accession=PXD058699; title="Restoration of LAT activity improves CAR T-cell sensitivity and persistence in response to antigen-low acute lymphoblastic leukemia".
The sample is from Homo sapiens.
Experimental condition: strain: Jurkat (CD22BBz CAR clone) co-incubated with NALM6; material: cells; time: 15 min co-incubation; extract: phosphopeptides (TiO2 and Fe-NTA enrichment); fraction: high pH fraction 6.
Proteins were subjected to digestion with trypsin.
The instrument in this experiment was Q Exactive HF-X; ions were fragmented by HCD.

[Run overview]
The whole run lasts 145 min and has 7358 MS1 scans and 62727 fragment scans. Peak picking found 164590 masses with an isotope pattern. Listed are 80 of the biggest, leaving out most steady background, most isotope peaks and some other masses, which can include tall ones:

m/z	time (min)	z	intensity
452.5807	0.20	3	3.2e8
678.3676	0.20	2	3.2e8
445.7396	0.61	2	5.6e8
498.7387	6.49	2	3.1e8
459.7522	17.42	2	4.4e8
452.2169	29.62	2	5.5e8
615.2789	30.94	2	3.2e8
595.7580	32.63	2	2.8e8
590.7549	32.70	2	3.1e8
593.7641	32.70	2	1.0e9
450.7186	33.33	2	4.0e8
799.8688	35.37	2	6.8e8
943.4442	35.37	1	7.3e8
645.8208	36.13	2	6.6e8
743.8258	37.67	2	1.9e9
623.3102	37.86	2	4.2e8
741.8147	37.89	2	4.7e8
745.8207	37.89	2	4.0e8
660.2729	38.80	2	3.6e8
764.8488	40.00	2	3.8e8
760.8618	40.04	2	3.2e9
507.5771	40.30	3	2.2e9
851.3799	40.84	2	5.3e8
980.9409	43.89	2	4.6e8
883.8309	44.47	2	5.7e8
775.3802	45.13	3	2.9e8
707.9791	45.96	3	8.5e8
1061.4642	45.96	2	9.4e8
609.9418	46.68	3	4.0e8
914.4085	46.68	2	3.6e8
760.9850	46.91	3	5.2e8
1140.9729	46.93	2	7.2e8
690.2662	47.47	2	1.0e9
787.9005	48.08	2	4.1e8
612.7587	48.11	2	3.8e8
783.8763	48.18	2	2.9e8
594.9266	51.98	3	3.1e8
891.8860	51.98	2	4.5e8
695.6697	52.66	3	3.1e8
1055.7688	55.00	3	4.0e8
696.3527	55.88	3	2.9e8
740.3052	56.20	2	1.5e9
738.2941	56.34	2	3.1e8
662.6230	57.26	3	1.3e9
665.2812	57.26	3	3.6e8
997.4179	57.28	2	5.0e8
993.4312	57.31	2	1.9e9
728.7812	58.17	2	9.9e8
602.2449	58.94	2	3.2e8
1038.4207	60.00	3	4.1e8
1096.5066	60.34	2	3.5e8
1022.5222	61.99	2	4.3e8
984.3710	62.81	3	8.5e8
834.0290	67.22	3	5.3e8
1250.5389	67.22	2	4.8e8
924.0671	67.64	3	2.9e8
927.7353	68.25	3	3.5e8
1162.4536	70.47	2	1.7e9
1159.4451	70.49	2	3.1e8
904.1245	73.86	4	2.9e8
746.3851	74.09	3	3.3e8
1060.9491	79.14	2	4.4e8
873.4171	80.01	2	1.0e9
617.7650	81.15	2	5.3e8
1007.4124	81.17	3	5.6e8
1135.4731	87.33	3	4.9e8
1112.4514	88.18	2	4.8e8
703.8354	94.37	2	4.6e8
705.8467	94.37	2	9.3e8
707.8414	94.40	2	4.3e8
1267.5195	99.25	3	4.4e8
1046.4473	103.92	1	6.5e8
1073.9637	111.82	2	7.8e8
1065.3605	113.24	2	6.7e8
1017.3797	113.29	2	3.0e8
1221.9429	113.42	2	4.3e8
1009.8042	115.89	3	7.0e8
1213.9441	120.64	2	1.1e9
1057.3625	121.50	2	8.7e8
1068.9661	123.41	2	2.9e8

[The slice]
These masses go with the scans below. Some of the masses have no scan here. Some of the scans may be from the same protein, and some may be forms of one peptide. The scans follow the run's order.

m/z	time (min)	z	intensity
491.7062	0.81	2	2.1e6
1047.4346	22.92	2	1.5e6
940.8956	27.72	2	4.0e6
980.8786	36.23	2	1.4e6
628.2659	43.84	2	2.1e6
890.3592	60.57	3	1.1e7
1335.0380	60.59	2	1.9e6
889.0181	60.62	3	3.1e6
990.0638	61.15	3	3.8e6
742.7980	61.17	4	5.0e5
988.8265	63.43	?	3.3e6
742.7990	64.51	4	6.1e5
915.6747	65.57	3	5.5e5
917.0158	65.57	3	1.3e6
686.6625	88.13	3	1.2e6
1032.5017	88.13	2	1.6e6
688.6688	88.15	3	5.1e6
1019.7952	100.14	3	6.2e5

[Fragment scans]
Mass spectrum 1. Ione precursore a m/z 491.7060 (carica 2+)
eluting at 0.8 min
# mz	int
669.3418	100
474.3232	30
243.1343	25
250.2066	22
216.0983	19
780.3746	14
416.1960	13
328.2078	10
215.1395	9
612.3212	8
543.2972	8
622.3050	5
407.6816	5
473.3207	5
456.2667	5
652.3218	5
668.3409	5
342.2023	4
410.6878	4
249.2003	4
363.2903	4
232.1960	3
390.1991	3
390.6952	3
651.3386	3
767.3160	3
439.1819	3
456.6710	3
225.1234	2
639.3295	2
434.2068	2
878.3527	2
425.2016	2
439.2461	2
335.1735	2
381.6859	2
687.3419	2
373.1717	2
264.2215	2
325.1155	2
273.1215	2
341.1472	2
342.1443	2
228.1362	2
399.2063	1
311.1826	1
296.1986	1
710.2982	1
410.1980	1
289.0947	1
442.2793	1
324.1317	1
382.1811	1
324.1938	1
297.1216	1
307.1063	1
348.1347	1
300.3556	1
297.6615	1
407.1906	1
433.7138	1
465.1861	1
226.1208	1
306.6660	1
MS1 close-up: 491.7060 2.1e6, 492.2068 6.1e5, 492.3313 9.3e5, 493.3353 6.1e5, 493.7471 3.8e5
Annotation:
* 669.3418 = y(6)-98
* 216.0983 = b(2)
* 328.2078 = y(2)
* 612.3212 = y(5)-98
* 543.2972 = y(4)
* 456.2667 = y(3)
* 767.3160 = y(6)
* 878.3527 = y(7)-17
* 335.1735 = y(6)-98^2+
* 273.1215 = b(3)
* 342.1443 = b(4)-98
* 399.2063 = y(7)-98^2+
* 311.1826 = y(2)-17
* 710.2982 = y(5)
* 306.6660 = y(5)-98^2+
Top candidate: SQGS(+79.97)SQFR(+6.02) [probable]
Protein: Serine/threonine-protein phosphatase 2A 56 kDa regulatory subunit alpha isoform (PPP2R5A, Q15172)

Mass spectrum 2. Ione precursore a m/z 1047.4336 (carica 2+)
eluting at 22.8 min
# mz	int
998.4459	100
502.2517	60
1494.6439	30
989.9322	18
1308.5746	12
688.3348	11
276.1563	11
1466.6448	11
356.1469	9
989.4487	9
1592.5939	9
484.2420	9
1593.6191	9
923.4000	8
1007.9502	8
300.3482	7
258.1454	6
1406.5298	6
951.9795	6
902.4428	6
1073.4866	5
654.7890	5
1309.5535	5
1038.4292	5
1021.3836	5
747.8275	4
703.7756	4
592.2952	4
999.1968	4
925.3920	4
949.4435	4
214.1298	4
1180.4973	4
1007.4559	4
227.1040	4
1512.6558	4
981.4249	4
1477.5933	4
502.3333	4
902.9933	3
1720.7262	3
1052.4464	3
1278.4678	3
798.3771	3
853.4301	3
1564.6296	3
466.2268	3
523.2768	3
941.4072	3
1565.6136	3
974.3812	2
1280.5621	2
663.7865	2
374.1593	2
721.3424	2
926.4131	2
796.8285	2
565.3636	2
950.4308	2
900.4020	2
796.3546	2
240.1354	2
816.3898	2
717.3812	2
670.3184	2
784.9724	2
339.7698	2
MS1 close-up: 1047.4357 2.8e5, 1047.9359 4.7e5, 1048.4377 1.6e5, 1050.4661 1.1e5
Annotation:
* 998.4459 = parent-98^2+
* 502.2517 = y(4)
* 1494.6439 = b(13)-98
* 1308.5746 = b(12)-98
* 688.3348 = y(5)
* 276.1563 = y(2)
* 356.1469 = internal-PEE
* 1592.5939 = b(13)
* 484.2420 = y(4)-18
* 923.4000 = b(9)-98
* 258.1454 = y(2)-18
* 1406.5298 = b(12)
* 1073.4866 = y(8)
* 654.7890 = b(12)-98^2+
* 1038.4292 = parent-18^2+
* 1021.3836 = b(9)
* 747.8275 = b(13)-98^2+
* 703.7756 = b(12)^2+
* 592.2952 = b(6)-98
* 925.3920 = b(16)-98^2+
* 214.1298 = b(2)
* 1180.4973 = b(11)-98
* 227.1040 = internal-PE
* 1720.7262 = b(15)-98
* 1052.4464 = b(10)-98
* 1278.4678 = b(11)
* 798.3771 = y(6)-18
* 1564.6296 = a(13)
* 523.2768 = b(5)
* 974.3812 = b(16)^2+
* 721.3424 = b(7)-98
* 796.3546 = b(14)-98^2+
* 816.3898 = y(6)
* 670.3184 = y(5)-18
Top candidate: RGHTAS(+79.97)ESDEQQWPEEK [probable] or RGHTASES(+79.97)DEQQWPEEK [unlikely]
The doubt is over which residue is modified.
Protein: Sister chromatid cohesion protein PDS5 homolog B (PDS5B, Q9NTI5)

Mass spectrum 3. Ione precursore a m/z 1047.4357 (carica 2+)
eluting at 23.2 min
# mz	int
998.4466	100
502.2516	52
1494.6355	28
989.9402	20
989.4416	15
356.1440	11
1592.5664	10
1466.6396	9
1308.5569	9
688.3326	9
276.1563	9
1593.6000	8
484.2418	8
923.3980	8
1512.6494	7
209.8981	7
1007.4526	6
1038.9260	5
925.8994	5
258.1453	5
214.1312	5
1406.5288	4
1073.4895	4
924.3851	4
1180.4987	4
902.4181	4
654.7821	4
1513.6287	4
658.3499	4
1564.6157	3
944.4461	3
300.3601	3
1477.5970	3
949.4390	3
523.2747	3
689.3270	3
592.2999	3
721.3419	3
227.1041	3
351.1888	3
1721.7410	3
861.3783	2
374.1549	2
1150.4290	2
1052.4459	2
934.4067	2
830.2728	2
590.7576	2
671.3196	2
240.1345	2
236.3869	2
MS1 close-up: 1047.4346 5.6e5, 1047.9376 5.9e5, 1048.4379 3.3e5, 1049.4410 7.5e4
Same precursor as scan 2 and at about the same time. The peaks in common include scan 2's b(2), b(5), b(12), y(2), y(4), y(5) and y(8).
Annotation:
* 998.4466 = parent-98^2+
* 502.2516 = y(4)
* 1494.6355 = b(13)-98
* 356.1440 = internal-PEE
* 1308.5569 = b(12)-98
* 688.3326 = y(5)
* 276.1563 = y(2)
* 484.2418 = y(4)-18
* 923.3980 = b(9)-98
* 1038.9260 = parent-17^2+
* 258.1453 = y(2)-18
* 214.1312 = b(2)
* 1406.5288 = b(12)
* 1073.4895 = y(8)
* 1180.4987 = b(11)-98
* 654.7821 = b(12)-98^2+
* 944.4461 = y(7)
* 523.2747 = b(5)
* 592.2999 = b(6)-98
* 721.3419 = b(7)-98
* 227.1041 = internal-PE
* 351.1888 = b(3)
* 1150.4290 = b(10)
* 1052.4459 = b(10)-98
* 590.7576 = b(11)-98^2+
Top candidate: RGHTAS(+79.97)ESDEQQWPEEK [likely] or RGHTASES(+79.97)DEQQWPEEK [unlikely]
The doubt is over which residue is modified.
Protein: Sister chromatid cohesion protein PDS5 homolog B (PDS5B, Q9NTI5)

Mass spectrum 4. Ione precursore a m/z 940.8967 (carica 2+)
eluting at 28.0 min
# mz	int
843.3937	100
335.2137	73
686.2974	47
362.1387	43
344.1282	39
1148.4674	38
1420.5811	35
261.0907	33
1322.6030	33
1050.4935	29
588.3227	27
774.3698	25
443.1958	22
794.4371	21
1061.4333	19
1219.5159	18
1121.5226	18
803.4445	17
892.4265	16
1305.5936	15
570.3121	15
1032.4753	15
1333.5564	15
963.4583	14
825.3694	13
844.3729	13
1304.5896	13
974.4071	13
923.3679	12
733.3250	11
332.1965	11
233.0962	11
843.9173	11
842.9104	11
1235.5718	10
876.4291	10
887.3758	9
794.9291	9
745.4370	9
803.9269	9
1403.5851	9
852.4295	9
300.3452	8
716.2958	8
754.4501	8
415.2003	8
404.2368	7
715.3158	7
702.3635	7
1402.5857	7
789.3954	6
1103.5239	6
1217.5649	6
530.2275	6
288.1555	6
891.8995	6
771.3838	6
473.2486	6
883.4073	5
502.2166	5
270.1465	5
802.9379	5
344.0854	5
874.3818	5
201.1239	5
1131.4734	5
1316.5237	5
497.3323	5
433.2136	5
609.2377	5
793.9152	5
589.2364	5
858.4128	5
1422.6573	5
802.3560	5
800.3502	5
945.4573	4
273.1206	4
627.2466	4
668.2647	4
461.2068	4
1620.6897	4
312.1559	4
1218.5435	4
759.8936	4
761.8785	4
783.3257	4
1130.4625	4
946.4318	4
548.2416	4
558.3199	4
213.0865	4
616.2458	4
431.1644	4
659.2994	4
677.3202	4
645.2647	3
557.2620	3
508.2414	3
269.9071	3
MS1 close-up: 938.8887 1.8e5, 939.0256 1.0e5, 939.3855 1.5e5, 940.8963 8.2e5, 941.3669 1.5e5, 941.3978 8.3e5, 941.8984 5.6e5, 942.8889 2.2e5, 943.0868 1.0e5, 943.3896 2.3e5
Annotation:
* 335.2137 = y(3)
* 686.2974 = y(6)
* 362.1387 = b(3)
* 344.1282 = b(3)-18
* 1148.4674 = y(11)
* 1420.5811 = y(14)
* 261.0907 = b(2)
* 1322.6030 = y(14)-98
* 1050.4935 = y(11)-98
* 588.3227 = y(6)-98
* 443.1958 = b(4)-18
* 1061.4333 = y(10)
* 1219.5159 = y(12)
* 1121.5226 = y(12)-98
* 1333.5564 = y(13)
* 963.4583 = y(10)-98
* 974.4071 = y(9)
* 733.3250 = b(7)
* 233.0962 = a(2)
* 1235.5718 = y(13)-98
* 876.4291 = y(9)-98
* 887.3758 = y(8)
* 1403.5851 = y(14)-18 isotope
* 716.2958 = b(7)-17
* 404.2368 = y(4)-98
* 715.3158 = b(7)-18
* 702.3635 = y(7)-98
* 1402.5857 = y(14)-18
* 789.3954 = y(8)-98
* 530.2275 = b(5)-18
* 288.1555 = internal-TVS
* 891.8995 = parent-98^2+
* 502.2166 = y(4)
* 270.1465 = internal-TVS-18
* 201.1239 = internal-TV
* 1131.4734 = y(11)-18 isotope
* 1316.5237 = y(13)-17
* 433.2136 = a(4)
* 589.2364 = y(5)
* 802.3560 = b(8)-18
* 800.3502 = y(7)
* 273.1206 = internal-SNA
* 461.2068 = b(4)
* 1620.6897 = y(16)
* 783.3257 = y(7)-17
* 1130.4625 = y(11)-18
* 548.2416 = b(5)
* 645.2647 = b(6)-17
Top candidate: METVSNASSSSNPSS(+79.97)PGR(+6.02) [confident]
Protein: Sister chromatid cohesion protein PDS5 homolog B (PDS5B, Q9NTI5)

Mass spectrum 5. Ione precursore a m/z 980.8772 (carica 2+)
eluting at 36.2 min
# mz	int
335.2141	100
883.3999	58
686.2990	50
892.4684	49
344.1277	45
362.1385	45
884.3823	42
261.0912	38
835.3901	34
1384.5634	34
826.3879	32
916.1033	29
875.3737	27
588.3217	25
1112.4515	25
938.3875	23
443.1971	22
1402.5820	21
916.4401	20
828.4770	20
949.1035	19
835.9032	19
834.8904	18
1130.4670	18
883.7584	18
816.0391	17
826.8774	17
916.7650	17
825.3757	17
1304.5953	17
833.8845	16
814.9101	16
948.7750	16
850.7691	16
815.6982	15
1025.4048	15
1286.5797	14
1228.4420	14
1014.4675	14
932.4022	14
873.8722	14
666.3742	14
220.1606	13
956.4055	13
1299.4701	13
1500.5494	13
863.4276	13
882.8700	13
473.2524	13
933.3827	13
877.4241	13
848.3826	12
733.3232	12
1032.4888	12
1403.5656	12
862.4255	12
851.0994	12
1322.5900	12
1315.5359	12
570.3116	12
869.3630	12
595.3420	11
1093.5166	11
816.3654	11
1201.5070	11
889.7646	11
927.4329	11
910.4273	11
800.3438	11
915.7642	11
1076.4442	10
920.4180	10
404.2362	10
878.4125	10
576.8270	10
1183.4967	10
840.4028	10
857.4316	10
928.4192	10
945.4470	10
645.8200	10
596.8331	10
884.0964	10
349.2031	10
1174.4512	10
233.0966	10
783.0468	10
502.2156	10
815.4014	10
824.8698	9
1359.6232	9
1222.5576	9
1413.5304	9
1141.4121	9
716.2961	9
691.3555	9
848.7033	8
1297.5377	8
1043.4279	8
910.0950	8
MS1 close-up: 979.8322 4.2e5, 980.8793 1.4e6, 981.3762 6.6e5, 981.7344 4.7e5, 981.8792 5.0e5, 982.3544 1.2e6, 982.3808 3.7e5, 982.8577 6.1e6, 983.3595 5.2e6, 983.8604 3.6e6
Against scan 4, the neutral mass is about 79.96 Da heavier. Recurring here: that scan's b(2), b(3), b(7), y(3), y(4), y(6) and y(7). Moved by the same mass: that scan's y(10) to 1141.4121, y(11) to 1228.4420, y(12) to 1299.4701, y(13) to 1413.5304, y(14) to 1500.5494.
Annotation:
* 335.2141 = y(3)
* 686.2990 = y(6)
* 344.1277 = b(3)-18
* 362.1385 = b(3)
* 261.0912 = b(2)
* 588.3217 = y(6)-98
* 443.1971 = b(4)-18
* 1402.5820 = y(14)-98
* 1130.4670 = y(11)-98
* 1228.4420 = y(11)
* 956.4055 = y(9)-98
* 1299.4701 = y(12)
* 1500.5494 = y(14)
* 733.3232 = b(7)
* 1315.5359 = y(13)-98
* 869.3630 = y(8)-98
* 1201.5070 = y(12)-98
* 800.3438 = y(7)
* 404.2362 = y(4)-98
* 233.0966 = a(2)
* 502.2156 = y(4)
* 1413.5304 = y(13)
* 1141.4121 = y(10)
* 716.2961 = b(7)-17
* 1043.4279 = y(10)-98
Top candidate: METVSNASSSS(+79.97)NPSS(+79.97)PGR(+6.02) [likely] or METVSNASSS(+79.97)SNPSS(+79.97)PGR(+6.02) [unlikely]
The doubt is over which residue is modified.
Protein: Sister chromatid cohesion protein PDS5 homolog B (PDS5B, Q9NTI5)

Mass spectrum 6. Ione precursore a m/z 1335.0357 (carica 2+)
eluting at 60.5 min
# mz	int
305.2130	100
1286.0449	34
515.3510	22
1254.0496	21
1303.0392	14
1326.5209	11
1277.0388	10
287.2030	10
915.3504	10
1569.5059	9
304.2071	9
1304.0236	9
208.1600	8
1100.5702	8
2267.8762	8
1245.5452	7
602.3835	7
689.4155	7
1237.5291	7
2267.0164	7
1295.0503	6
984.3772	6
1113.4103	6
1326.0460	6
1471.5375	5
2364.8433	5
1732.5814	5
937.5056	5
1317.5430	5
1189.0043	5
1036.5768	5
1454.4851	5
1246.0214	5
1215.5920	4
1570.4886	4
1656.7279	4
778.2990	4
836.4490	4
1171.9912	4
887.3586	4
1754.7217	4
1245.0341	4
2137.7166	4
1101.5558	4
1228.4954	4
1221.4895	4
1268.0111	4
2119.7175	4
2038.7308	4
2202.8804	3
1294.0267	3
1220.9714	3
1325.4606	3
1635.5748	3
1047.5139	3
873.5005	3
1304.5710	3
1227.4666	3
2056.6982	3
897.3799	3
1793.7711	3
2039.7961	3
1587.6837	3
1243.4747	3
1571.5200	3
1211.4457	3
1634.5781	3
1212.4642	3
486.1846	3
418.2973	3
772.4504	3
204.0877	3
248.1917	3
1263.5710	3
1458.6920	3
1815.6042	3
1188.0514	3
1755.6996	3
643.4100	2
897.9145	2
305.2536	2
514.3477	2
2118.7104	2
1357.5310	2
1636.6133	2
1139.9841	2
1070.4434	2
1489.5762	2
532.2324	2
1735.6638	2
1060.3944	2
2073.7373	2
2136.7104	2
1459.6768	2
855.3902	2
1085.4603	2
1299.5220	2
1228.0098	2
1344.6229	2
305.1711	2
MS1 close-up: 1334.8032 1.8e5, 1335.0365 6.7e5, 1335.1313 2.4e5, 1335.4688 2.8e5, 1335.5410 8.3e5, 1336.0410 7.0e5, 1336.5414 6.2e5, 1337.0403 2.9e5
Annotation:
* 305.2130 = y(3)
* 1286.0449 = parent-98^2+
* 515.3510 = y(5)
* 1303.0392 = parent-64^2+
* 1326.5209 = parent-17^2+
* 287.2030 = y(3)-18
* 915.3504 = b(8)
* 1569.5059 = b(13)
* 208.1600 = y(2)
* 1100.5702 = y(10)
* 602.3835 = y(6)
* 689.4155 = y(7)
* 984.3772 = b(9)-98
* 1113.4103 = b(10)-98
* 1326.0460 = parent-18^2+
* 1471.5375 = b(13)-98
* 2364.8433 = b(20)
* 1732.5814 = b(14)
* 937.5056 = y(9)
* 1454.4851 = b(12)
* 1215.5920 = y(11)
* 1656.7279 = y(15)-98
* 778.2990 = b(7)
* 836.4490 = y(8)
* 1171.9912 = y(21)-98^2+
* 887.3586 = a(8)
* 1754.7217 = y(15)
* 2137.7166 = b(18)-17
* 2202.8804 = y(19)-64
* 1220.9714 = y(21)^2+
* 1325.4606 = b(11)
* 1635.5748 = b(14)-98 isotope
* 873.5005 = y(9)-64
* 1227.4666 = b(11)-98
* 1793.7711 = y(16)-98
* 1587.6837 = y(14)
* 1634.5781 = b(14)-98
* 1212.4642 = y(21)-17^2+
* 418.2973 = y(4)
* 772.4504 = y(8)-64
* 1458.6920 = y(13)
* 1815.6042 = b(15)-18
* 532.2324 = b(5)
* 1735.6638 = b(15)-98
* 2136.7104 = b(18)-18
* 1344.6229 = y(12)
Top candidate: LDSSEMDHS(+79.97)ENEDYTM(+15.99)SSPLPGK(+4.03) [confident]
Protein: Sister chromatid cohesion protein PDS5 homolog B (PDS5B, Q9NTI5)

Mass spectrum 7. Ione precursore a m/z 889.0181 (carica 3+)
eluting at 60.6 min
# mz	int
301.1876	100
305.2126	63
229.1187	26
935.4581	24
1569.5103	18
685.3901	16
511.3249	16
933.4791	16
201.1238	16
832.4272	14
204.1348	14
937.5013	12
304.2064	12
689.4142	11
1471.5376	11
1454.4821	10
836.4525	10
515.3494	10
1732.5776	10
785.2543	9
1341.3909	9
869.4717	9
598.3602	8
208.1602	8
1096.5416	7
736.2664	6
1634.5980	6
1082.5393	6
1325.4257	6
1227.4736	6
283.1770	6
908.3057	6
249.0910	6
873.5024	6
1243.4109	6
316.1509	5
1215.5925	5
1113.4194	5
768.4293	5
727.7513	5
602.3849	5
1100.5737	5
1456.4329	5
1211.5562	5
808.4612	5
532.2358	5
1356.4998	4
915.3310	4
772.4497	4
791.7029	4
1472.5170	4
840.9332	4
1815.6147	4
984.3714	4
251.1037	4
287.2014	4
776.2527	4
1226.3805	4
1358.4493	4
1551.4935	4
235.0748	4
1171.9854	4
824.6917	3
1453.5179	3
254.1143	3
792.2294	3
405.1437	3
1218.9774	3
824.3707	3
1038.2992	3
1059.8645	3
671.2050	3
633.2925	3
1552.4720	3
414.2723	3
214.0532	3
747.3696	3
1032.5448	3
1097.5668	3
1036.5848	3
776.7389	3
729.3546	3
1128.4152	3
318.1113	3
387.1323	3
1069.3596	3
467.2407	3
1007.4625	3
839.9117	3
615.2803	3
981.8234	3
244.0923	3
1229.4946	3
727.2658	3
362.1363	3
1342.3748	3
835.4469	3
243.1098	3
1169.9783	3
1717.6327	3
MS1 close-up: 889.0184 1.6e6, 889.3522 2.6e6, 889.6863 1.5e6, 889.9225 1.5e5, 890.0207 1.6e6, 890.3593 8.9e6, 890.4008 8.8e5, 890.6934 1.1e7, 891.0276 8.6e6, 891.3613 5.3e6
Relative to scan 6, the neutral mass is about 4.02 Da lighter. Shared peaks include that scan's b(12), b(13) and b(14). Shifted by that mass: that scan's y(2) to 204.1348, y(3) to 301.1876, y(4) to 414.2723, y(5) to 511.3249, y(6) to 598.3602.
Annotation:
* 301.1876 = y(3)
* 229.1187 = b(2)
* 1569.5103 = b(13)
* 685.3901 = y(7)
* 511.3249 = y(5)
* 933.4791 = y(9)
* 201.1238 = a(2)
* 832.4272 = y(8)
* 204.1348 = y(2)
* 1471.5376 = b(13)-98
* 1454.4821 = b(12)
* 1732.5776 = b(14)
* 785.2543 = b(13)^2+
* 869.4717 = y(9)-64
* 598.3602 = y(6)
* 1096.5416 = y(10)
* 736.2664 = b(13)-98^2+
* 1634.5980 = b(14)-98
* 283.1770 = y(3)-18
* 908.3057 = b(15)-18^2+
* 249.0910 = internal-TM(+15.99)
* 316.1509 = b(3)
* 1113.4194 = b(10)-98
* 768.4293 = y(8)-64
* 727.7513 = b(12)^2+
* 1211.5562 = y(11)
* 1356.4998 = b(12)-98
* 1815.6147 = b(15)-18
* 984.3714 = b(9)-98
* 776.2527 = b(13)-18^2+
* 1551.4935 = b(13)-18
* 235.0748 = internal-M(+15.99)S
* 1218.9774 = y(21)^2+
* 1552.4720 = b(13)-17
* 414.2723 = y(4)
* 1032.5448 = y(10)-64
* 776.7389 = b(13)-17^2+
* 1069.3596 = b(18)-17^2+
* 467.2407 = y(9)^2+
* 981.8234 = b(16)-18^2+
* 244.0923 = internal-EN
* 1169.9783 = y(21)-98^2+
Top candidate: LDSSEMDHS(+79.97)ENEDYTM(+15.99)SSPLPGK [likely] or LDSS(+79.97)EMDHSENEDYTM(+15.99)SSPLPGK [unlikely]
The doubt is over which residue is modified.
Protein: Sister chromatid cohesion protein PDS5 homolog B (PDS5B, Q9NTI5)

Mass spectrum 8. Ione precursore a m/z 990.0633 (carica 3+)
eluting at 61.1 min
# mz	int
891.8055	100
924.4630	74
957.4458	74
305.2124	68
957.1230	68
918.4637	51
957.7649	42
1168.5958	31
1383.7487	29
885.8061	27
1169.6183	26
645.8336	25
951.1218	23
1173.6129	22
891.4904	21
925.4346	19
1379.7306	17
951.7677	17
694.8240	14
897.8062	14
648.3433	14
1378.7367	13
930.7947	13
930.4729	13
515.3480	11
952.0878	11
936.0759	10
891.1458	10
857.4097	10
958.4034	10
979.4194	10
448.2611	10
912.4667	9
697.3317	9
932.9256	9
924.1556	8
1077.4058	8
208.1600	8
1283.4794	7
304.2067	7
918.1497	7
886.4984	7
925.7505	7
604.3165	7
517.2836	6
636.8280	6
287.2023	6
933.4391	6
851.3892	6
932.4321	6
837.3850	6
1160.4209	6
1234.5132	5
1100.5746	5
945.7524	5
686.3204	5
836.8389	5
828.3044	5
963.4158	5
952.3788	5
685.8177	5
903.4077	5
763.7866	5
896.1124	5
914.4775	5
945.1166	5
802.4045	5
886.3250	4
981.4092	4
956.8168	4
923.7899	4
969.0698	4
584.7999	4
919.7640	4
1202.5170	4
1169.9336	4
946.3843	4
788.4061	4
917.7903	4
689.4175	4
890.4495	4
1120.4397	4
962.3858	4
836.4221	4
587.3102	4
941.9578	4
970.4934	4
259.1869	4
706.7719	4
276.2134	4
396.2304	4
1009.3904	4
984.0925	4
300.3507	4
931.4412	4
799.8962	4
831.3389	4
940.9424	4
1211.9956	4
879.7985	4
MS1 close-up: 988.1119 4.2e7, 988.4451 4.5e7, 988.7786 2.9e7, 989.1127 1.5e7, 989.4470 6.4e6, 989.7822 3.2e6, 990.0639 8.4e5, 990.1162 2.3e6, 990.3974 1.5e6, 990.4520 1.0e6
Relative to scan 6, the neutral mass is about 299.11 Da heavier. Shared peaks include that scan's y(2), y(3), y(5), y(7) and y(10). Moved by the same mass: that scan's b(5) to 831.3389 (b(7) here), b(7) to 1077.4058 (b(9) here).
Annotation:
* 305.2124 = y(3)
* 515.3480 = y(5)
* 979.4194 = b(9)-98
* 448.2611 = b(4)
* 1077.4058 = b(9)
* 208.1600 = y(2)
* 1283.4794 = b(11)-98
* 604.3165 = b(6)-98
* 517.2836 = b(5)-98
* 287.2023 = y(3)-18
* 1100.5746 = y(10)
* 828.3044 = b(14)-98^2+
* 763.7866 = b(13)-98^2+
* 946.3843 = y(16)^2+
* 689.4175 = y(7)
* 962.3858 = b(8)
* 706.7719 = b(12)-98^2+
* 831.3389 = b(7)
Top candidate: GR(+6.02)LDS(+79.97)SEMDHS(+79.97)ENEDYTM(+15.99)SSPLPGK(+4.03) [possible] or GR(+6.02)LDSS(+79.97)EMDHS(+79.97)ENEDYTM(+15.99)SSPLPGK(+4.03) [possible]
The doubt is over which residue is modified.
Protein: Sister chromatid cohesion protein PDS5 homolog B (PDS5B, Q9NTI5)

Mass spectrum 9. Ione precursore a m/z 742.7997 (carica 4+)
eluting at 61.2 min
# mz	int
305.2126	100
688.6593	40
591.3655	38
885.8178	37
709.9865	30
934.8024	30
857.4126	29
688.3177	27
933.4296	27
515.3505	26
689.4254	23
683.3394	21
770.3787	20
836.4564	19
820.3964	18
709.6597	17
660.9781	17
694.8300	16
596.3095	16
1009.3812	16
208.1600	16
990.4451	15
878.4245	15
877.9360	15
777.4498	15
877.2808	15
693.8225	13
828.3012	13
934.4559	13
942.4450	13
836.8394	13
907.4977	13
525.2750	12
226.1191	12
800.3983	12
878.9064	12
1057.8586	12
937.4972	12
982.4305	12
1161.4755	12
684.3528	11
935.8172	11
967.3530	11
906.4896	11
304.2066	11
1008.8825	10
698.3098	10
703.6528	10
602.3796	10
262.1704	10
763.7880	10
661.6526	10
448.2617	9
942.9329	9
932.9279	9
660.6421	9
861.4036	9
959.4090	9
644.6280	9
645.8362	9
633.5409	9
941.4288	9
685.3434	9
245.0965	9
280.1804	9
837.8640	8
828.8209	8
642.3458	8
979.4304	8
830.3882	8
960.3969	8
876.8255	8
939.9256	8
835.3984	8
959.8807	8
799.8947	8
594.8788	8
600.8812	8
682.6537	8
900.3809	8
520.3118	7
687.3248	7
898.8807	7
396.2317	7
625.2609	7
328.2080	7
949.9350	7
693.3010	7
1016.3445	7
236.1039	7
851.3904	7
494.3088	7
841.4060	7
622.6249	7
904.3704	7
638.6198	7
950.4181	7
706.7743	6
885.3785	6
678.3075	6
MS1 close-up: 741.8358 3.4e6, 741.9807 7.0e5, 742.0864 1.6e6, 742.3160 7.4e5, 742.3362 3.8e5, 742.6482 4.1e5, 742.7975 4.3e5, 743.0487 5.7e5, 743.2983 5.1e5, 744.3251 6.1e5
Compared with scan 6, the neutral mass is about 299.11 Da heavier. Shared peaks include that scan's y(2), y(3), y(5), y(6), y(8) and y(9).
Annotation:
* 305.2126 = y(3)
* 885.8178 = b(15)-98^2+
* 934.8024 = b(15)^2+
* 515.3505 = y(5)
* 836.4564 = y(8)
* 208.1600 = y(2)
* 828.3012 = b(14)-98^2+
* 1057.8586 = b(17)-18^2+
* 937.4972 = y(9)
* 967.3530 = b(16)-98^2+
* 602.3796 = y(6)
* 763.7880 = b(13)-98^2+
* 448.2617 = b(4)
* 979.4304 = b(9)-98
* 1016.3445 = b(16)^2+
* 706.7743 = b(12)-98^2+
Top candidate: GR(+6.02)LDSS(+79.97)EMDHS(+79.97)ENEDYTM(+15.99)SSPLPGK(+4.03) [possible] or GR(+6.02)LDS(+79.97)SEMDHS(+79.97)ENEDYTM(+15.99)SSPLPGK(+4.03) [possible] or GR(+6.02)LDS(+79.97)S(+79.97)EMDHSENEDYTM(+15.99)SSPLPGK(+4.03) [unlikely]
The doubt is over which residue is modified.
Protein: Sister chromatid cohesion protein PDS5 homolog B (PDS5B, Q9NTI5)

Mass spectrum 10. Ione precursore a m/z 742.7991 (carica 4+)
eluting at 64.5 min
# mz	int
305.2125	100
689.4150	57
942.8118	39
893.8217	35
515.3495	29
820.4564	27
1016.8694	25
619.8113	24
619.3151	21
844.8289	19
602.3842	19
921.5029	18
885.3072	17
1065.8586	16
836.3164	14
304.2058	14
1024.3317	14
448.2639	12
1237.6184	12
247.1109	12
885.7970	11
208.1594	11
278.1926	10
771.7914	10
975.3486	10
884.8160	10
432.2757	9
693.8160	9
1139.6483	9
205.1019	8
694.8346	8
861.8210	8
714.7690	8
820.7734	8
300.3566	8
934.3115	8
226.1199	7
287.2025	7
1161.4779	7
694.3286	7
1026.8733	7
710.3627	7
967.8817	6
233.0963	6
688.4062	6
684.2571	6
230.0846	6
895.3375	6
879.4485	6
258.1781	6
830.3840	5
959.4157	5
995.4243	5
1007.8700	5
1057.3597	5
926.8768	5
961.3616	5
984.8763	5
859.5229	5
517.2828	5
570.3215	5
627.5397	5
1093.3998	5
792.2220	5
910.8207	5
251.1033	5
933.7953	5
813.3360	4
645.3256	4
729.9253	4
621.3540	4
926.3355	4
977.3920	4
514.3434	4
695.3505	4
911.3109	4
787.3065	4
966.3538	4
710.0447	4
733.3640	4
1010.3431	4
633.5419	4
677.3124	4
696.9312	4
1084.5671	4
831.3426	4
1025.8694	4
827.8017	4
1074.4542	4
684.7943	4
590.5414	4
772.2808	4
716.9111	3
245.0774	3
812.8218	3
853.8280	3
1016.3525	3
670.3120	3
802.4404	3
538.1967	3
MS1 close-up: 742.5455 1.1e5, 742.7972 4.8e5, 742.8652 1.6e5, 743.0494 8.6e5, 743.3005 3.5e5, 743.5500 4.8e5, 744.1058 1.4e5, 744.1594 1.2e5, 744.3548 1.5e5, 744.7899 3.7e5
Compared with scan 6, the neutral mass is about 299.11 Da heavier. Shared peaks include that scan's y(2), y(3), y(5), y(6) and y(7). Shifted by that mass: that scan's b(5) to 831.3426 (b(7) here).
Annotation:
* 305.2125 = y(3)
* 689.4150 = y(7)
* 942.8118 = b(15)^2+
* 893.8217 = b(15)-98^2+
* 515.3495 = y(5)
* 820.4564 = y(8)
* 602.3842 = y(6)
* 921.5029 = y(9)
* 885.3072 = b(14)^2+
* 1065.8586 = b(17)-18^2+
* 836.3164 = b(14)-98^2+
* 1024.3317 = b(16)^2+
* 448.2639 = b(4)
* 208.1594 = y(2)
* 771.7914 = b(13)-98^2+
* 975.3486 = b(16)-98^2+
* 205.1019 = internal-TM-28
* 714.7690 = b(12)-98^2+
* 820.7734 = b(13)^2+
* 934.3115 = b(15)-17^2+
* 287.2025 = y(3)-18
* 233.0963 = internal-TM
* 258.1781 = y(5)^2+
* 995.4243 = b(9)-98
* 517.2828 = b(5)-98
* 1093.3998 = b(9)
* 933.7953 = b(15)-18^2+
* 813.3360 = b(7)-18
* 733.3640 = b(7)-98
* 1084.5671 = y(10)
* 831.3426 = b(7)
* 1025.8694 = b(17)-98^2+
* 590.5414 = b(14)^3+
* 716.9111 = b(17)^3+
* 245.0774 = internal-ED
* 802.4404 = y(8)-18
* 538.1967 = b(9)-18^2+
Top candidate: GR(+6.02)LDS(+79.97)SEM(+15.99)DHS(+79.97)ENEDYTMSSPLPGK(+4.03) [likely] or GR(+6.02)LDSS(+79.97)EM(+15.99)DHS(+79.97)ENEDYTMSSPLPGK(+4.03) [unlikely]
The doubt is over which residue is modified.
Protein: Sister chromatid cohesion protein PDS5 homolog B (PDS5B, Q9NTI5)

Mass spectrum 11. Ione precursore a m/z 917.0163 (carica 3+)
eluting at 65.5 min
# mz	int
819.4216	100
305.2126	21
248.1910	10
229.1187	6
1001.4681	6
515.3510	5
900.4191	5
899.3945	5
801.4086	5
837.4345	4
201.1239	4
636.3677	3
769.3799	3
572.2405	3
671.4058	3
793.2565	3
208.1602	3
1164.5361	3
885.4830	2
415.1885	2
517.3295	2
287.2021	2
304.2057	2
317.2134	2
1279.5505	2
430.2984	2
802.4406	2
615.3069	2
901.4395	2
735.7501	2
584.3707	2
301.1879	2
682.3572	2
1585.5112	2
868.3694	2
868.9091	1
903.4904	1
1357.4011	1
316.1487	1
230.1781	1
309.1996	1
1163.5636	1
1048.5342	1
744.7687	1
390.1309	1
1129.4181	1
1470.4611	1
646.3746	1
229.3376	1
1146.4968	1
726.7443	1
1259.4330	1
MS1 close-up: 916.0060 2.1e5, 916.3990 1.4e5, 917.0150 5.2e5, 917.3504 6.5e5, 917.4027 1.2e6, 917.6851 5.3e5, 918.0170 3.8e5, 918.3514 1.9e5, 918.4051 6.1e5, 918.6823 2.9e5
Compared with scan 6, the neutral mass is about 79.97 Da heavier. The peaks in common include that scan's y(2), y(3) and y(5). Moved by the same mass: scan 6's y(6) to 682.3572, y(7) to 769.3799.
Annotation:
* 305.2126 = y(3)
* 229.1187 = b(2)
* 1001.4681 = y(9)
* 515.3510 = y(5)
* 900.4191 = y(8)
* 201.1239 = a(2)
* 769.3799 = y(7)
* 671.4058 = y(7)-98
* 793.2565 = b(13)^2+
* 208.1602 = y(2)
* 1164.5361 = y(10)
* 287.2021 = y(3)-18
* 1279.5505 = y(11)
* 802.4406 = y(8)-98
* 735.7501 = b(12)^2+
* 584.3707 = y(6)-98
* 682.3572 = y(6)
* 1585.5112 = b(13)
* 903.4904 = y(9)-98
* 316.1487 = b(3)
* 1129.4181 = b(10)-98
* 1470.4611 = b(12)
* 726.7443 = b(12)-18^2+
Top candidate: LDSS(+79.97)EM(+15.99)DHSENEDYTMSS(+79.97)PLPGK(+4.03) [possible] or LDSSEM(+15.99)DHS(+79.97)ENEDYTMSS(+79.97)PLPGK(+4.03) [unlikely] or LDS(+79.97)SEM(+15.99)DHSENEDYTMSS(+79.97)PLPGK(+4.03) [unlikely]
The doubt is over which residue is modified.
Protein: Sister chromatid cohesion protein PDS5 homolog B (PDS5B, Q9NTI5)

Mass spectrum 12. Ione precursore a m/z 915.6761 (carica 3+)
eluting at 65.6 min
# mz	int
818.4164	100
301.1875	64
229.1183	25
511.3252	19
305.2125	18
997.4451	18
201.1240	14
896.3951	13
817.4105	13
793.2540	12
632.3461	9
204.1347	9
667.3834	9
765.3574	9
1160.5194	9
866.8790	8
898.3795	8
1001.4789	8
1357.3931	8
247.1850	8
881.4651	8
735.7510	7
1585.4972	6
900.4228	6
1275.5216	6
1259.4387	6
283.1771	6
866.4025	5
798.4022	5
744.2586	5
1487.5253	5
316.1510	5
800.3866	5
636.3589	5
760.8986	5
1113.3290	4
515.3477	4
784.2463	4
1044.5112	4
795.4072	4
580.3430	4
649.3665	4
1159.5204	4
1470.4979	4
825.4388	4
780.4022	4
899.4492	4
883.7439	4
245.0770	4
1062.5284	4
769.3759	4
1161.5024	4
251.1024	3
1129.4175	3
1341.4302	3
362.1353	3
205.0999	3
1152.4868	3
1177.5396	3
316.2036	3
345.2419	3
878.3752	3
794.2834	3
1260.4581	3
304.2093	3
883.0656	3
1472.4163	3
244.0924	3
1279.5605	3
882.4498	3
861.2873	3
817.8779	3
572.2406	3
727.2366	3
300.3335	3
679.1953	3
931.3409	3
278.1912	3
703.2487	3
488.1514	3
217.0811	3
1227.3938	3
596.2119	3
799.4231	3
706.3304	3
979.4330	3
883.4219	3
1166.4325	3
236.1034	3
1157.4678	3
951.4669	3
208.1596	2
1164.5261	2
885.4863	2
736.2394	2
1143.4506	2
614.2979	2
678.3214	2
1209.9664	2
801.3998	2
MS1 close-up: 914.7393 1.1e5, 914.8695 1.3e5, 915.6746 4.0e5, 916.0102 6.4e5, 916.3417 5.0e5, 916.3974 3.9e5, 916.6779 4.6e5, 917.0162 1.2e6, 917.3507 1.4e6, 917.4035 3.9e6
Annotation:
* 301.1875 = y(3)
* 229.1183 = b(2)
* 511.3252 = y(5)
* 997.4451 = y(9)
* 201.1240 = a(2)
* 896.3951 = y(8)
* 793.2540 = b(13)^2+
* 204.1347 = y(2)
* 667.3834 = y(7)-98
* 765.3574 = y(7)
* 1160.5194 = y(10)
* 735.7510 = b(12)^2+
* 1585.4972 = b(13)
* 1275.5216 = y(11)
* 283.1771 = y(3)-18
* 744.2586 = b(13)-98^2+
* 1487.5253 = b(13)-98
* 316.1510 = b(3)
* 784.2463 = b(13)-18^2+
* 580.3430 = y(6)-98
* 1470.4979 = b(12)
* 245.0770 = internal-ED
* 1062.5284 = y(10)-98
* 1129.4175 = b(10)-98
* 1341.4302 = b(11)
* 1177.5396 = y(11)-98
* 878.3752 = y(8)-18
* 794.2834 = b(7)
* 244.0924 = internal-EN
* 572.2406 = y(10)-17^2+
* 727.2366 = b(12)-17^2+
* 931.3409 = b(8)
* 217.0811 = internal-SE
* 1227.3938 = b(10)
* 979.4330 = y(9)-18
* 1166.4325 = y(20)-98^2+
* 678.3214 = y(6)
* 1209.9664 = y(21)-98^2+
Top candidate: LDSSEM(+15.99)DHS(+79.97)ENEDYTMSS(+79.97)PLPGK [probable] or LDSS(+79.97)EM(+15.99)DHSENEDYTMSS(+79.97)PLPGK [unlikely]
The doubt is over which residue is modified.
Protein: Sister chromatid cohesion protein PDS5 homolog B (PDS5B, Q9NTI5)

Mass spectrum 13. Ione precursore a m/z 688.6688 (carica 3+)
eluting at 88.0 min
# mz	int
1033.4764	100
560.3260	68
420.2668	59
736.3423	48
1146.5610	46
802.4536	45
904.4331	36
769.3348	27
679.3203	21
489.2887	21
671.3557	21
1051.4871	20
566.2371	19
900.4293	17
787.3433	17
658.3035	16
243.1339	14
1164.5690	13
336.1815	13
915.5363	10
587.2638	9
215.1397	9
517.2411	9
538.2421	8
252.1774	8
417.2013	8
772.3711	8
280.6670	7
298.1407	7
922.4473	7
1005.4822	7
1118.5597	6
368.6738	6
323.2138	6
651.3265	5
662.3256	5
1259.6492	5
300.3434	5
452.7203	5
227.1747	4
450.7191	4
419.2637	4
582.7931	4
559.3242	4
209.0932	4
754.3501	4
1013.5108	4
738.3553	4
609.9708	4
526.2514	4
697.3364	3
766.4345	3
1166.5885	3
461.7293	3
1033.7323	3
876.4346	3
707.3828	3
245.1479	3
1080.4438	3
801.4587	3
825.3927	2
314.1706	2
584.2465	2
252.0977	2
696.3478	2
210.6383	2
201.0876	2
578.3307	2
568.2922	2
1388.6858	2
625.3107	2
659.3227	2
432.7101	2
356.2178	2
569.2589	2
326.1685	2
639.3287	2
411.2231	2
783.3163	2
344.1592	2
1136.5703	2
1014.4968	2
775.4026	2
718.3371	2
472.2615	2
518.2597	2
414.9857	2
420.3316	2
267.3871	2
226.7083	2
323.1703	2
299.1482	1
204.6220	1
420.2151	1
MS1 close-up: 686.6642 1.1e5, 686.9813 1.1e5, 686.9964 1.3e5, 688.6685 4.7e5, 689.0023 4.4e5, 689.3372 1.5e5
Annotation:
* 1033.4764 = b(10)-18
* 560.3260 = y(6)-98
* 420.2668 = y(4)
* 736.3423 = b(7)-18
* 1146.5610 = b(11)-18
* 802.4536 = y(8)-98
* 904.4331 = b(9)-18
* 769.3348 = y(7)-18
* 679.3203 = b(6)-18
* 489.2887 = y(5)-98
* 1051.4871 = b(10)
* 566.2371 = b(5)-18
* 900.4293 = y(8)
* 787.3433 = y(7)
* 658.3035 = y(6)
* 243.1339 = internal-EL
* 1164.5690 = b(11)
* 915.5363 = y(9)-98
* 587.2638 = y(5)
* 215.1397 = internal-EL-28
* 517.2411 = b(10)-18^2+
* 252.1774 = y(2)
* 417.2013 = b(8)-18^2+
* 280.6670 = y(6)-98^2+
* 298.1407 = internal-PAE
* 922.4473 = b(9)
* 368.6738 = b(7)-18^2+
* 323.2138 = y(3)
* 1259.6492 = b(12)-18
* 452.7203 = b(9)-18^2+
* 227.1747 = internal-LL
* 450.7191 = y(8)^2+
* 582.7931 = b(11)^2+
* 209.0932 = b(2)-18
* 754.3501 = b(7)
* 1013.5108 = y(9)
* 526.2514 = b(10)^2+
* 697.3364 = b(6)
* 461.7293 = b(9)^2+
* 245.1479 = y(5)-98^2+
* 314.1706 = internal-AEL
* 584.2465 = b(5)
* 210.6383 = y(4)^2+
* 201.0876 = internal-AE
* 568.2922 = internal-PYGHL
* 1388.6858 = b(13)-18
* 625.3107 = internal-PYGHLG
* 356.2178 = internal-ELL
* 569.2589 = y(5)-18
* 639.3287 = b(12)^2+
* 411.2231 = internal-PAEL
* 1136.5703 = a(11)
Top candidate: EPYGHLGPAELLEAS(+79.97)PAAR(+6.02) [confident]
Protein: Ribosomal oxygenase 1 (RIOX1, Q9H6W3)

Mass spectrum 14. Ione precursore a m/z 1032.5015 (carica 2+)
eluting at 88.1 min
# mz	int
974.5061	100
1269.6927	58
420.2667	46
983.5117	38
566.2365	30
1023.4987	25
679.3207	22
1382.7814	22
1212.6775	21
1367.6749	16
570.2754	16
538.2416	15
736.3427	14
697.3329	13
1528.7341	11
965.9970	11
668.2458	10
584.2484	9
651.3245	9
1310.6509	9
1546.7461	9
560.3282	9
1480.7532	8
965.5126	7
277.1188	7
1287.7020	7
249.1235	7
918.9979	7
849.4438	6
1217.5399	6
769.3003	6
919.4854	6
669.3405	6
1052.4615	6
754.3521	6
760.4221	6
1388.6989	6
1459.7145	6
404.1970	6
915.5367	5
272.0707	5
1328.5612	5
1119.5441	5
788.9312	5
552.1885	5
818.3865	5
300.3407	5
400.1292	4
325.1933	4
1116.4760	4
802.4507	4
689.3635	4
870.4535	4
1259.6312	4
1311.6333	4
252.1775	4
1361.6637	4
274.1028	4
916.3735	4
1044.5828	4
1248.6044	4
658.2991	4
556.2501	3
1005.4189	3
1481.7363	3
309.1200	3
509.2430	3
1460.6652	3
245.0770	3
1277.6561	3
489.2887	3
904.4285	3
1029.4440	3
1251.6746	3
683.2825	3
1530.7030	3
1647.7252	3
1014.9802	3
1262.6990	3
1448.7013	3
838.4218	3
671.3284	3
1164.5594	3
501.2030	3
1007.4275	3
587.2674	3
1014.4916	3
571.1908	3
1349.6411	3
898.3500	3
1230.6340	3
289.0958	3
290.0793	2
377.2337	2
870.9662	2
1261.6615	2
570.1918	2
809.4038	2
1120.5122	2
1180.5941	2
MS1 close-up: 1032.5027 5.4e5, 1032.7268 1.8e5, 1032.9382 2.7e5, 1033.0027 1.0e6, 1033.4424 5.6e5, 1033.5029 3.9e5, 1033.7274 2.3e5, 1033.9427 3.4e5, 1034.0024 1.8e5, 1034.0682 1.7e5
The same neutral mass as scan 13, in a different charge state and at about the same time. Shared peaks include that scan's b(5), b(6), b(7), b(11), y(2), y(4), y(5) and y(6).
Annotation:
* 1269.6927 = y(13)-98
* 420.2667 = y(4)
* 983.5117 = parent-98^2+
* 566.2365 = b(5)-18
* 1023.4987 = parent-18^2+
* 679.3207 = b(6)-18
* 1382.7814 = y(14)-98
* 1212.6775 = y(12)-98
* 1367.6749 = y(13)
* 736.3427 = b(7)-18
* 697.3329 = b(6)
* 584.2484 = b(5)
* 1310.6509 = y(12)
* 1546.7461 = b(15)-98
* 560.3282 = y(6)-98
* 1480.7532 = y(14)
* 918.9979 = y(18)-98^2+
* 669.3405 = a(6)
* 754.3521 = b(7)
* 760.4221 = y(15)-98^2+
* 1388.6989 = b(13)-18
* 1459.7145 = b(14)-18
* 915.5367 = y(9)-98
* 788.9312 = y(16)-98^2+
* 802.4507 = y(8)-98
* 689.3635 = y(7)-98
* 870.4535 = y(17)-98^2+
* 1259.6312 = b(12)-18
* 252.1775 = y(2)
* 1044.5828 = y(10)-98
* 658.2991 = y(6)
* 556.2501 = a(5)
* 1277.6561 = b(12)
* 489.2887 = y(5)-98
* 904.4285 = b(9)-18
* 1164.5594 = b(11)
* 587.2674 = y(5)
* 1349.6411 = y(13)-18
* 809.4038 = y(15)^2+
Top candidate: EPYGHLGPAELLEAS(+79.97)PAAR(+6.02) [confident]
Protein: Ribosomal oxygenase 1 (RIOX1, Q9H6W3)

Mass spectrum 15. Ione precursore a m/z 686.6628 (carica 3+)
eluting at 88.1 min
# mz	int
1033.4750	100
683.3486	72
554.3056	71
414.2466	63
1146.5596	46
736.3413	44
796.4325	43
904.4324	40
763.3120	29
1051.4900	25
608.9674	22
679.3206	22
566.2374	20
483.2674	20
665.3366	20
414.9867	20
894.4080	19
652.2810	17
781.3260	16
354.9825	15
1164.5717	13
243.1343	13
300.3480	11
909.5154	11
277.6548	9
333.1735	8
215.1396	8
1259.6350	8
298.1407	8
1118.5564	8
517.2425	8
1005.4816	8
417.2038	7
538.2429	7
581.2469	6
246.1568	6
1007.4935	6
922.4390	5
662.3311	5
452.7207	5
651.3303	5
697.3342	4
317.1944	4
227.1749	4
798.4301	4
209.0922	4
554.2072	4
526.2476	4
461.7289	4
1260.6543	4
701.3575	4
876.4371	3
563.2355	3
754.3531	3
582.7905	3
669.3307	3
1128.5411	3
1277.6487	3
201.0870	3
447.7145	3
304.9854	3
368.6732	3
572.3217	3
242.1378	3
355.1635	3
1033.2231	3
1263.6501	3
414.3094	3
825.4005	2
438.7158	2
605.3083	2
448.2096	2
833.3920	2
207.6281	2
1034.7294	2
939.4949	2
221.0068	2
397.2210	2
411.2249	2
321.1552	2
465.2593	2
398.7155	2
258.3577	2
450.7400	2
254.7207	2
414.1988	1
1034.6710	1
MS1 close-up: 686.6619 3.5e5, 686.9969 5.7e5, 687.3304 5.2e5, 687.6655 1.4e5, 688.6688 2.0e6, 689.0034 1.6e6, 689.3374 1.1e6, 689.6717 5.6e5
Compared with scan 13, the neutral mass is about 6.02 Da lighter. Recurring here: scan 13's b(6), b(7), b(9), b(9)^2+, b(10), b(10)^2+, b(11) and b(11)^2+. Moved by the same mass, divided by the ion's charge: scan 13's y(2) to 246.1568, y(3) to 317.1944, y(4) to 414.2466, y(4)^2+ to 207.6281, y(5) to 581.2469.
Annotation:
* 1033.4750 = b(10)-18
* 683.3486 = y(7)-98
* 554.3056 = y(6)-98
* 414.2466 = y(4)
* 1146.5596 = b(11)-18
* 736.3413 = b(7)-18
* 796.4325 = y(8)-98
* 904.4324 = b(9)-18
* 763.3120 = y(7)-18
* 1051.4900 = b(10)
* 679.3206 = b(6)-18
* 566.2374 = b(5)-18
* 483.2674 = y(5)-98
* 894.4080 = y(8)
* 652.2810 = y(6)
* 781.3260 = y(7)
* 1164.5717 = b(11)
* 243.1343 = internal-EL
* 909.5154 = y(9)-98
* 277.6548 = y(6)-98^2+
* 215.1396 = internal-EL-28
* 1259.6350 = b(12)-18
* 298.1407 = internal-PAE
* 517.2425 = b(10)-18^2+
* 417.2038 = b(8)-18^2+
* 581.2469 = y(5)
* 246.1568 = y(2)
* 1007.4935 = y(9)
* 922.4390 = b(9)
* 452.7207 = b(9)-18^2+
* 697.3342 = b(6)
* 317.1944 = y(3)
* 227.1749 = internal-LL
* 209.0922 = b(2)-18
* 526.2476 = b(10)^2+
* 461.7289 = b(9)^2+
* 563.2355 = y(5)-18
* 754.3531 = b(7)
* 582.7905 = b(11)^2+
* 1277.6487 = b(12)
* 201.0870 = internal-AE
* 447.7145 = y(8)^2+
* 368.6732 = b(7)-18^2+
* 242.1378 = y(5)-98^2+
* 355.1635 = internal-GPAE
* 833.3920 = b(8)-18
* 207.6281 = y(4)^2+
* 397.2210 = y(4)-17
* 411.2249 = internal-PAEL
* 398.7155 = y(8)-98^2+
Top candidate: EPYGHLGPAELLEAS(+79.97)PAAR [confident]
Protein: Ribosomal oxygenase 1 (RIOX1, Q9H6W3)

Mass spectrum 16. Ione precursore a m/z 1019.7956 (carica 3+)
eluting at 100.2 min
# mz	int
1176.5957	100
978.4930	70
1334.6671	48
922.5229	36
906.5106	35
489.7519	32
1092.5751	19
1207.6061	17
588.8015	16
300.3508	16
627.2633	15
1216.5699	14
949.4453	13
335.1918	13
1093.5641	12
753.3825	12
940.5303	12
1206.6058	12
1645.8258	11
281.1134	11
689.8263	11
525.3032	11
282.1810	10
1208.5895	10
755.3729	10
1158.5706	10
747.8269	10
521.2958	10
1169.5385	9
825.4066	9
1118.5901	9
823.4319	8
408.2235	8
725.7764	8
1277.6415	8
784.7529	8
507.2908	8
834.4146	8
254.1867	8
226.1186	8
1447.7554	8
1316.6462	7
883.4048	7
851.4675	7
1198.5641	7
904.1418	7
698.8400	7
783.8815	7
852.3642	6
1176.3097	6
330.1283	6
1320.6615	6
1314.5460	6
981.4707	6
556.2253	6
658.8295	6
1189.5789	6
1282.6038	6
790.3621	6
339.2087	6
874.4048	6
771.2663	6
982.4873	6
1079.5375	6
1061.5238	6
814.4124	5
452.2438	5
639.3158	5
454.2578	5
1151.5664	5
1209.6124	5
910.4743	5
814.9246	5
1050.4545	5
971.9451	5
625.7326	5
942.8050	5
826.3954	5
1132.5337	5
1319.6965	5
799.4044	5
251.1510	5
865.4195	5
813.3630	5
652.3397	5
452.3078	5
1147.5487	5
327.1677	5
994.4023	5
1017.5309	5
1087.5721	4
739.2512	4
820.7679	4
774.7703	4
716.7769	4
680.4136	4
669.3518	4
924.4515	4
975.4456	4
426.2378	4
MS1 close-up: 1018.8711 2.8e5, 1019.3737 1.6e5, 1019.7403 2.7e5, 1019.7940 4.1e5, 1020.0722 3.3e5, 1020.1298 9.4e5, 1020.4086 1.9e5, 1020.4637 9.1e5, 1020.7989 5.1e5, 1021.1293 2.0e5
Annotation:
* 1176.5957 = y(11)
* 978.4930 = y(9)
* 1334.6671 = y(13)
* 489.7519 = y(9)^2+
* 588.8015 = y(11)^2+
* 949.4453 = b(9)-98
* 335.1918 = y(3)
* 753.3825 = y(7)
* 1645.8258 = y(16)
* 525.3032 = b(6)-98
* 282.1810 = b(3)-98
* 1158.5706 = y(11)-18
* 521.2958 = y(5)
* 823.4319 = y(16)^2+
* 1277.6415 = y(12)
* 226.1186 = internal-PQ
* 1447.7554 = y(14)
* 1316.6462 = y(13)-18
* 1314.5460 = b(12)-98
* 658.8295 = y(13)-18^2+
* 339.2087 = b(4)-98
* 1079.5375 = y(10)
* 1061.5238 = y(10)-18
* 814.4124 = y(16)-18^2+
* 639.3158 = y(12)^2+
* 814.9246 = y(16)-17^2+
* 813.3630 = b(15)-98^2+
* 652.3397 = y(6)
* 327.1677 = internal-TPQ
* 426.2378 = b(5)-98
Top candidate: LS(+79.97)VGSVT(+79.97)SRPST(+79.97)PTLGTPTPQTMSVSTK [unlikely] or LSVGS(+79.97)VT(+79.97)SRPST(+79.97)PTLGTPTPQTMSVSTK [unlikely] or LS(+79.97)VGSVT(+79.97)SRPS(+79.97)TPTLGTPTPQTMSVSTK [unlikely] or LSVGS(+79.97)VT(+79.97)SRPS(+79.97)TPTLGTPTPQTMSVSTK [unlikely]
The doubt is over which residue is modified.
Protein: Transcription initiation factor TFIID subunit 9 (TAF9, Q16594)

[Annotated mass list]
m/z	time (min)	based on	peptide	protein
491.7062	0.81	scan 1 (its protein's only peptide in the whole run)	SQGS(+79.97)SQFR(+6.02)	PPP2R5A (rests on one peptide)
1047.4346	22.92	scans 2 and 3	RGHTAS(+79.97)ESDEQQWPEEK (site uncertain)	PDS5B
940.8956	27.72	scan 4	METVSNASSSSNPSS(+79.97)PGR(+6.02)	PDS5B
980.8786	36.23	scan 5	METVSNASSSS(+79.97)NPSS(+79.97)PGR(+6.02) (site uncertain)	PDS5B
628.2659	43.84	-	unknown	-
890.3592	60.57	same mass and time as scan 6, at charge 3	LDSSEMDHS(+79.97)ENEDYTM(+15.99)SSPLPGK(+4.03)	PDS5B
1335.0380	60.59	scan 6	LDSSEMDHS(+79.97)ENEDYTM(+15.99)SSPLPGK(+4.03)	PDS5B
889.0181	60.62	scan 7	LDSSEMDHS(+79.97)ENEDYTM(+15.99)SSPLPGK (site uncertain)	PDS5B
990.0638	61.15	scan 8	GR(+6.02)LDS(+79.97)SEMDHS(+79.97)ENEDYTM(+15.99)SSPLPGK(+4.03) (site uncertain)	PDS5B
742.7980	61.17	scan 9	GR(+6.02)LDSS(+79.97)EMDHS(+79.97)ENEDYTM(+15.99)SSPLPGK(+4.03) (site uncertain)	PDS5B
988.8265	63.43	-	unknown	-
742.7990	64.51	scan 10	GR(+6.02)LDS(+79.97)SEM(+15.99)DHS(+79.97)ENEDYTMSSPLPGK(+4.03) (site uncertain)	PDS5B
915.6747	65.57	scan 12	LDSSEM(+15.99)DHS(+79.97)ENEDYTMSS(+79.97)PLPGK (site uncertain)	PDS5B
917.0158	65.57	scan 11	LDSS(+79.97)EM(+15.99)DHSENEDYTMSS(+79.97)PLPGK(+4.03) (site uncertain)	PDS5B
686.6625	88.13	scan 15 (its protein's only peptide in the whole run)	EPYGHLGPAELLEAS(+79.97)PAAR	RIOX1 (rests on one peptide)
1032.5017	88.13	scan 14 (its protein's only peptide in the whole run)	EPYGHLGPAELLEAS(+79.97)PAAR(+6.02)	RIOX1 (rests on one peptide)
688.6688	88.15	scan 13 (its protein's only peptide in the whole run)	EPYGHLGPAELLEAS(+79.97)PAAR(+6.02)	RIOX1 (rests on one peptide)
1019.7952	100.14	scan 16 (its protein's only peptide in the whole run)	LS(+79.97)VGSVT(+79.97)SRPST(+79.97)PTLGTPTPQTMSVSTK (site uncertain)	TAF9 (rests on one peptide)

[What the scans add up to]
- Scans 2, 3, 4, 5, 6, 7, 8, 9, 10, 11 and 12: 4 peptides of Sister chromatid cohesion protein PDS5 homolog B (PDS5B, Q9NTI5). These scans cover residues 1152-1169, 1172-1196 and 1252-1268 of its 1447 residues.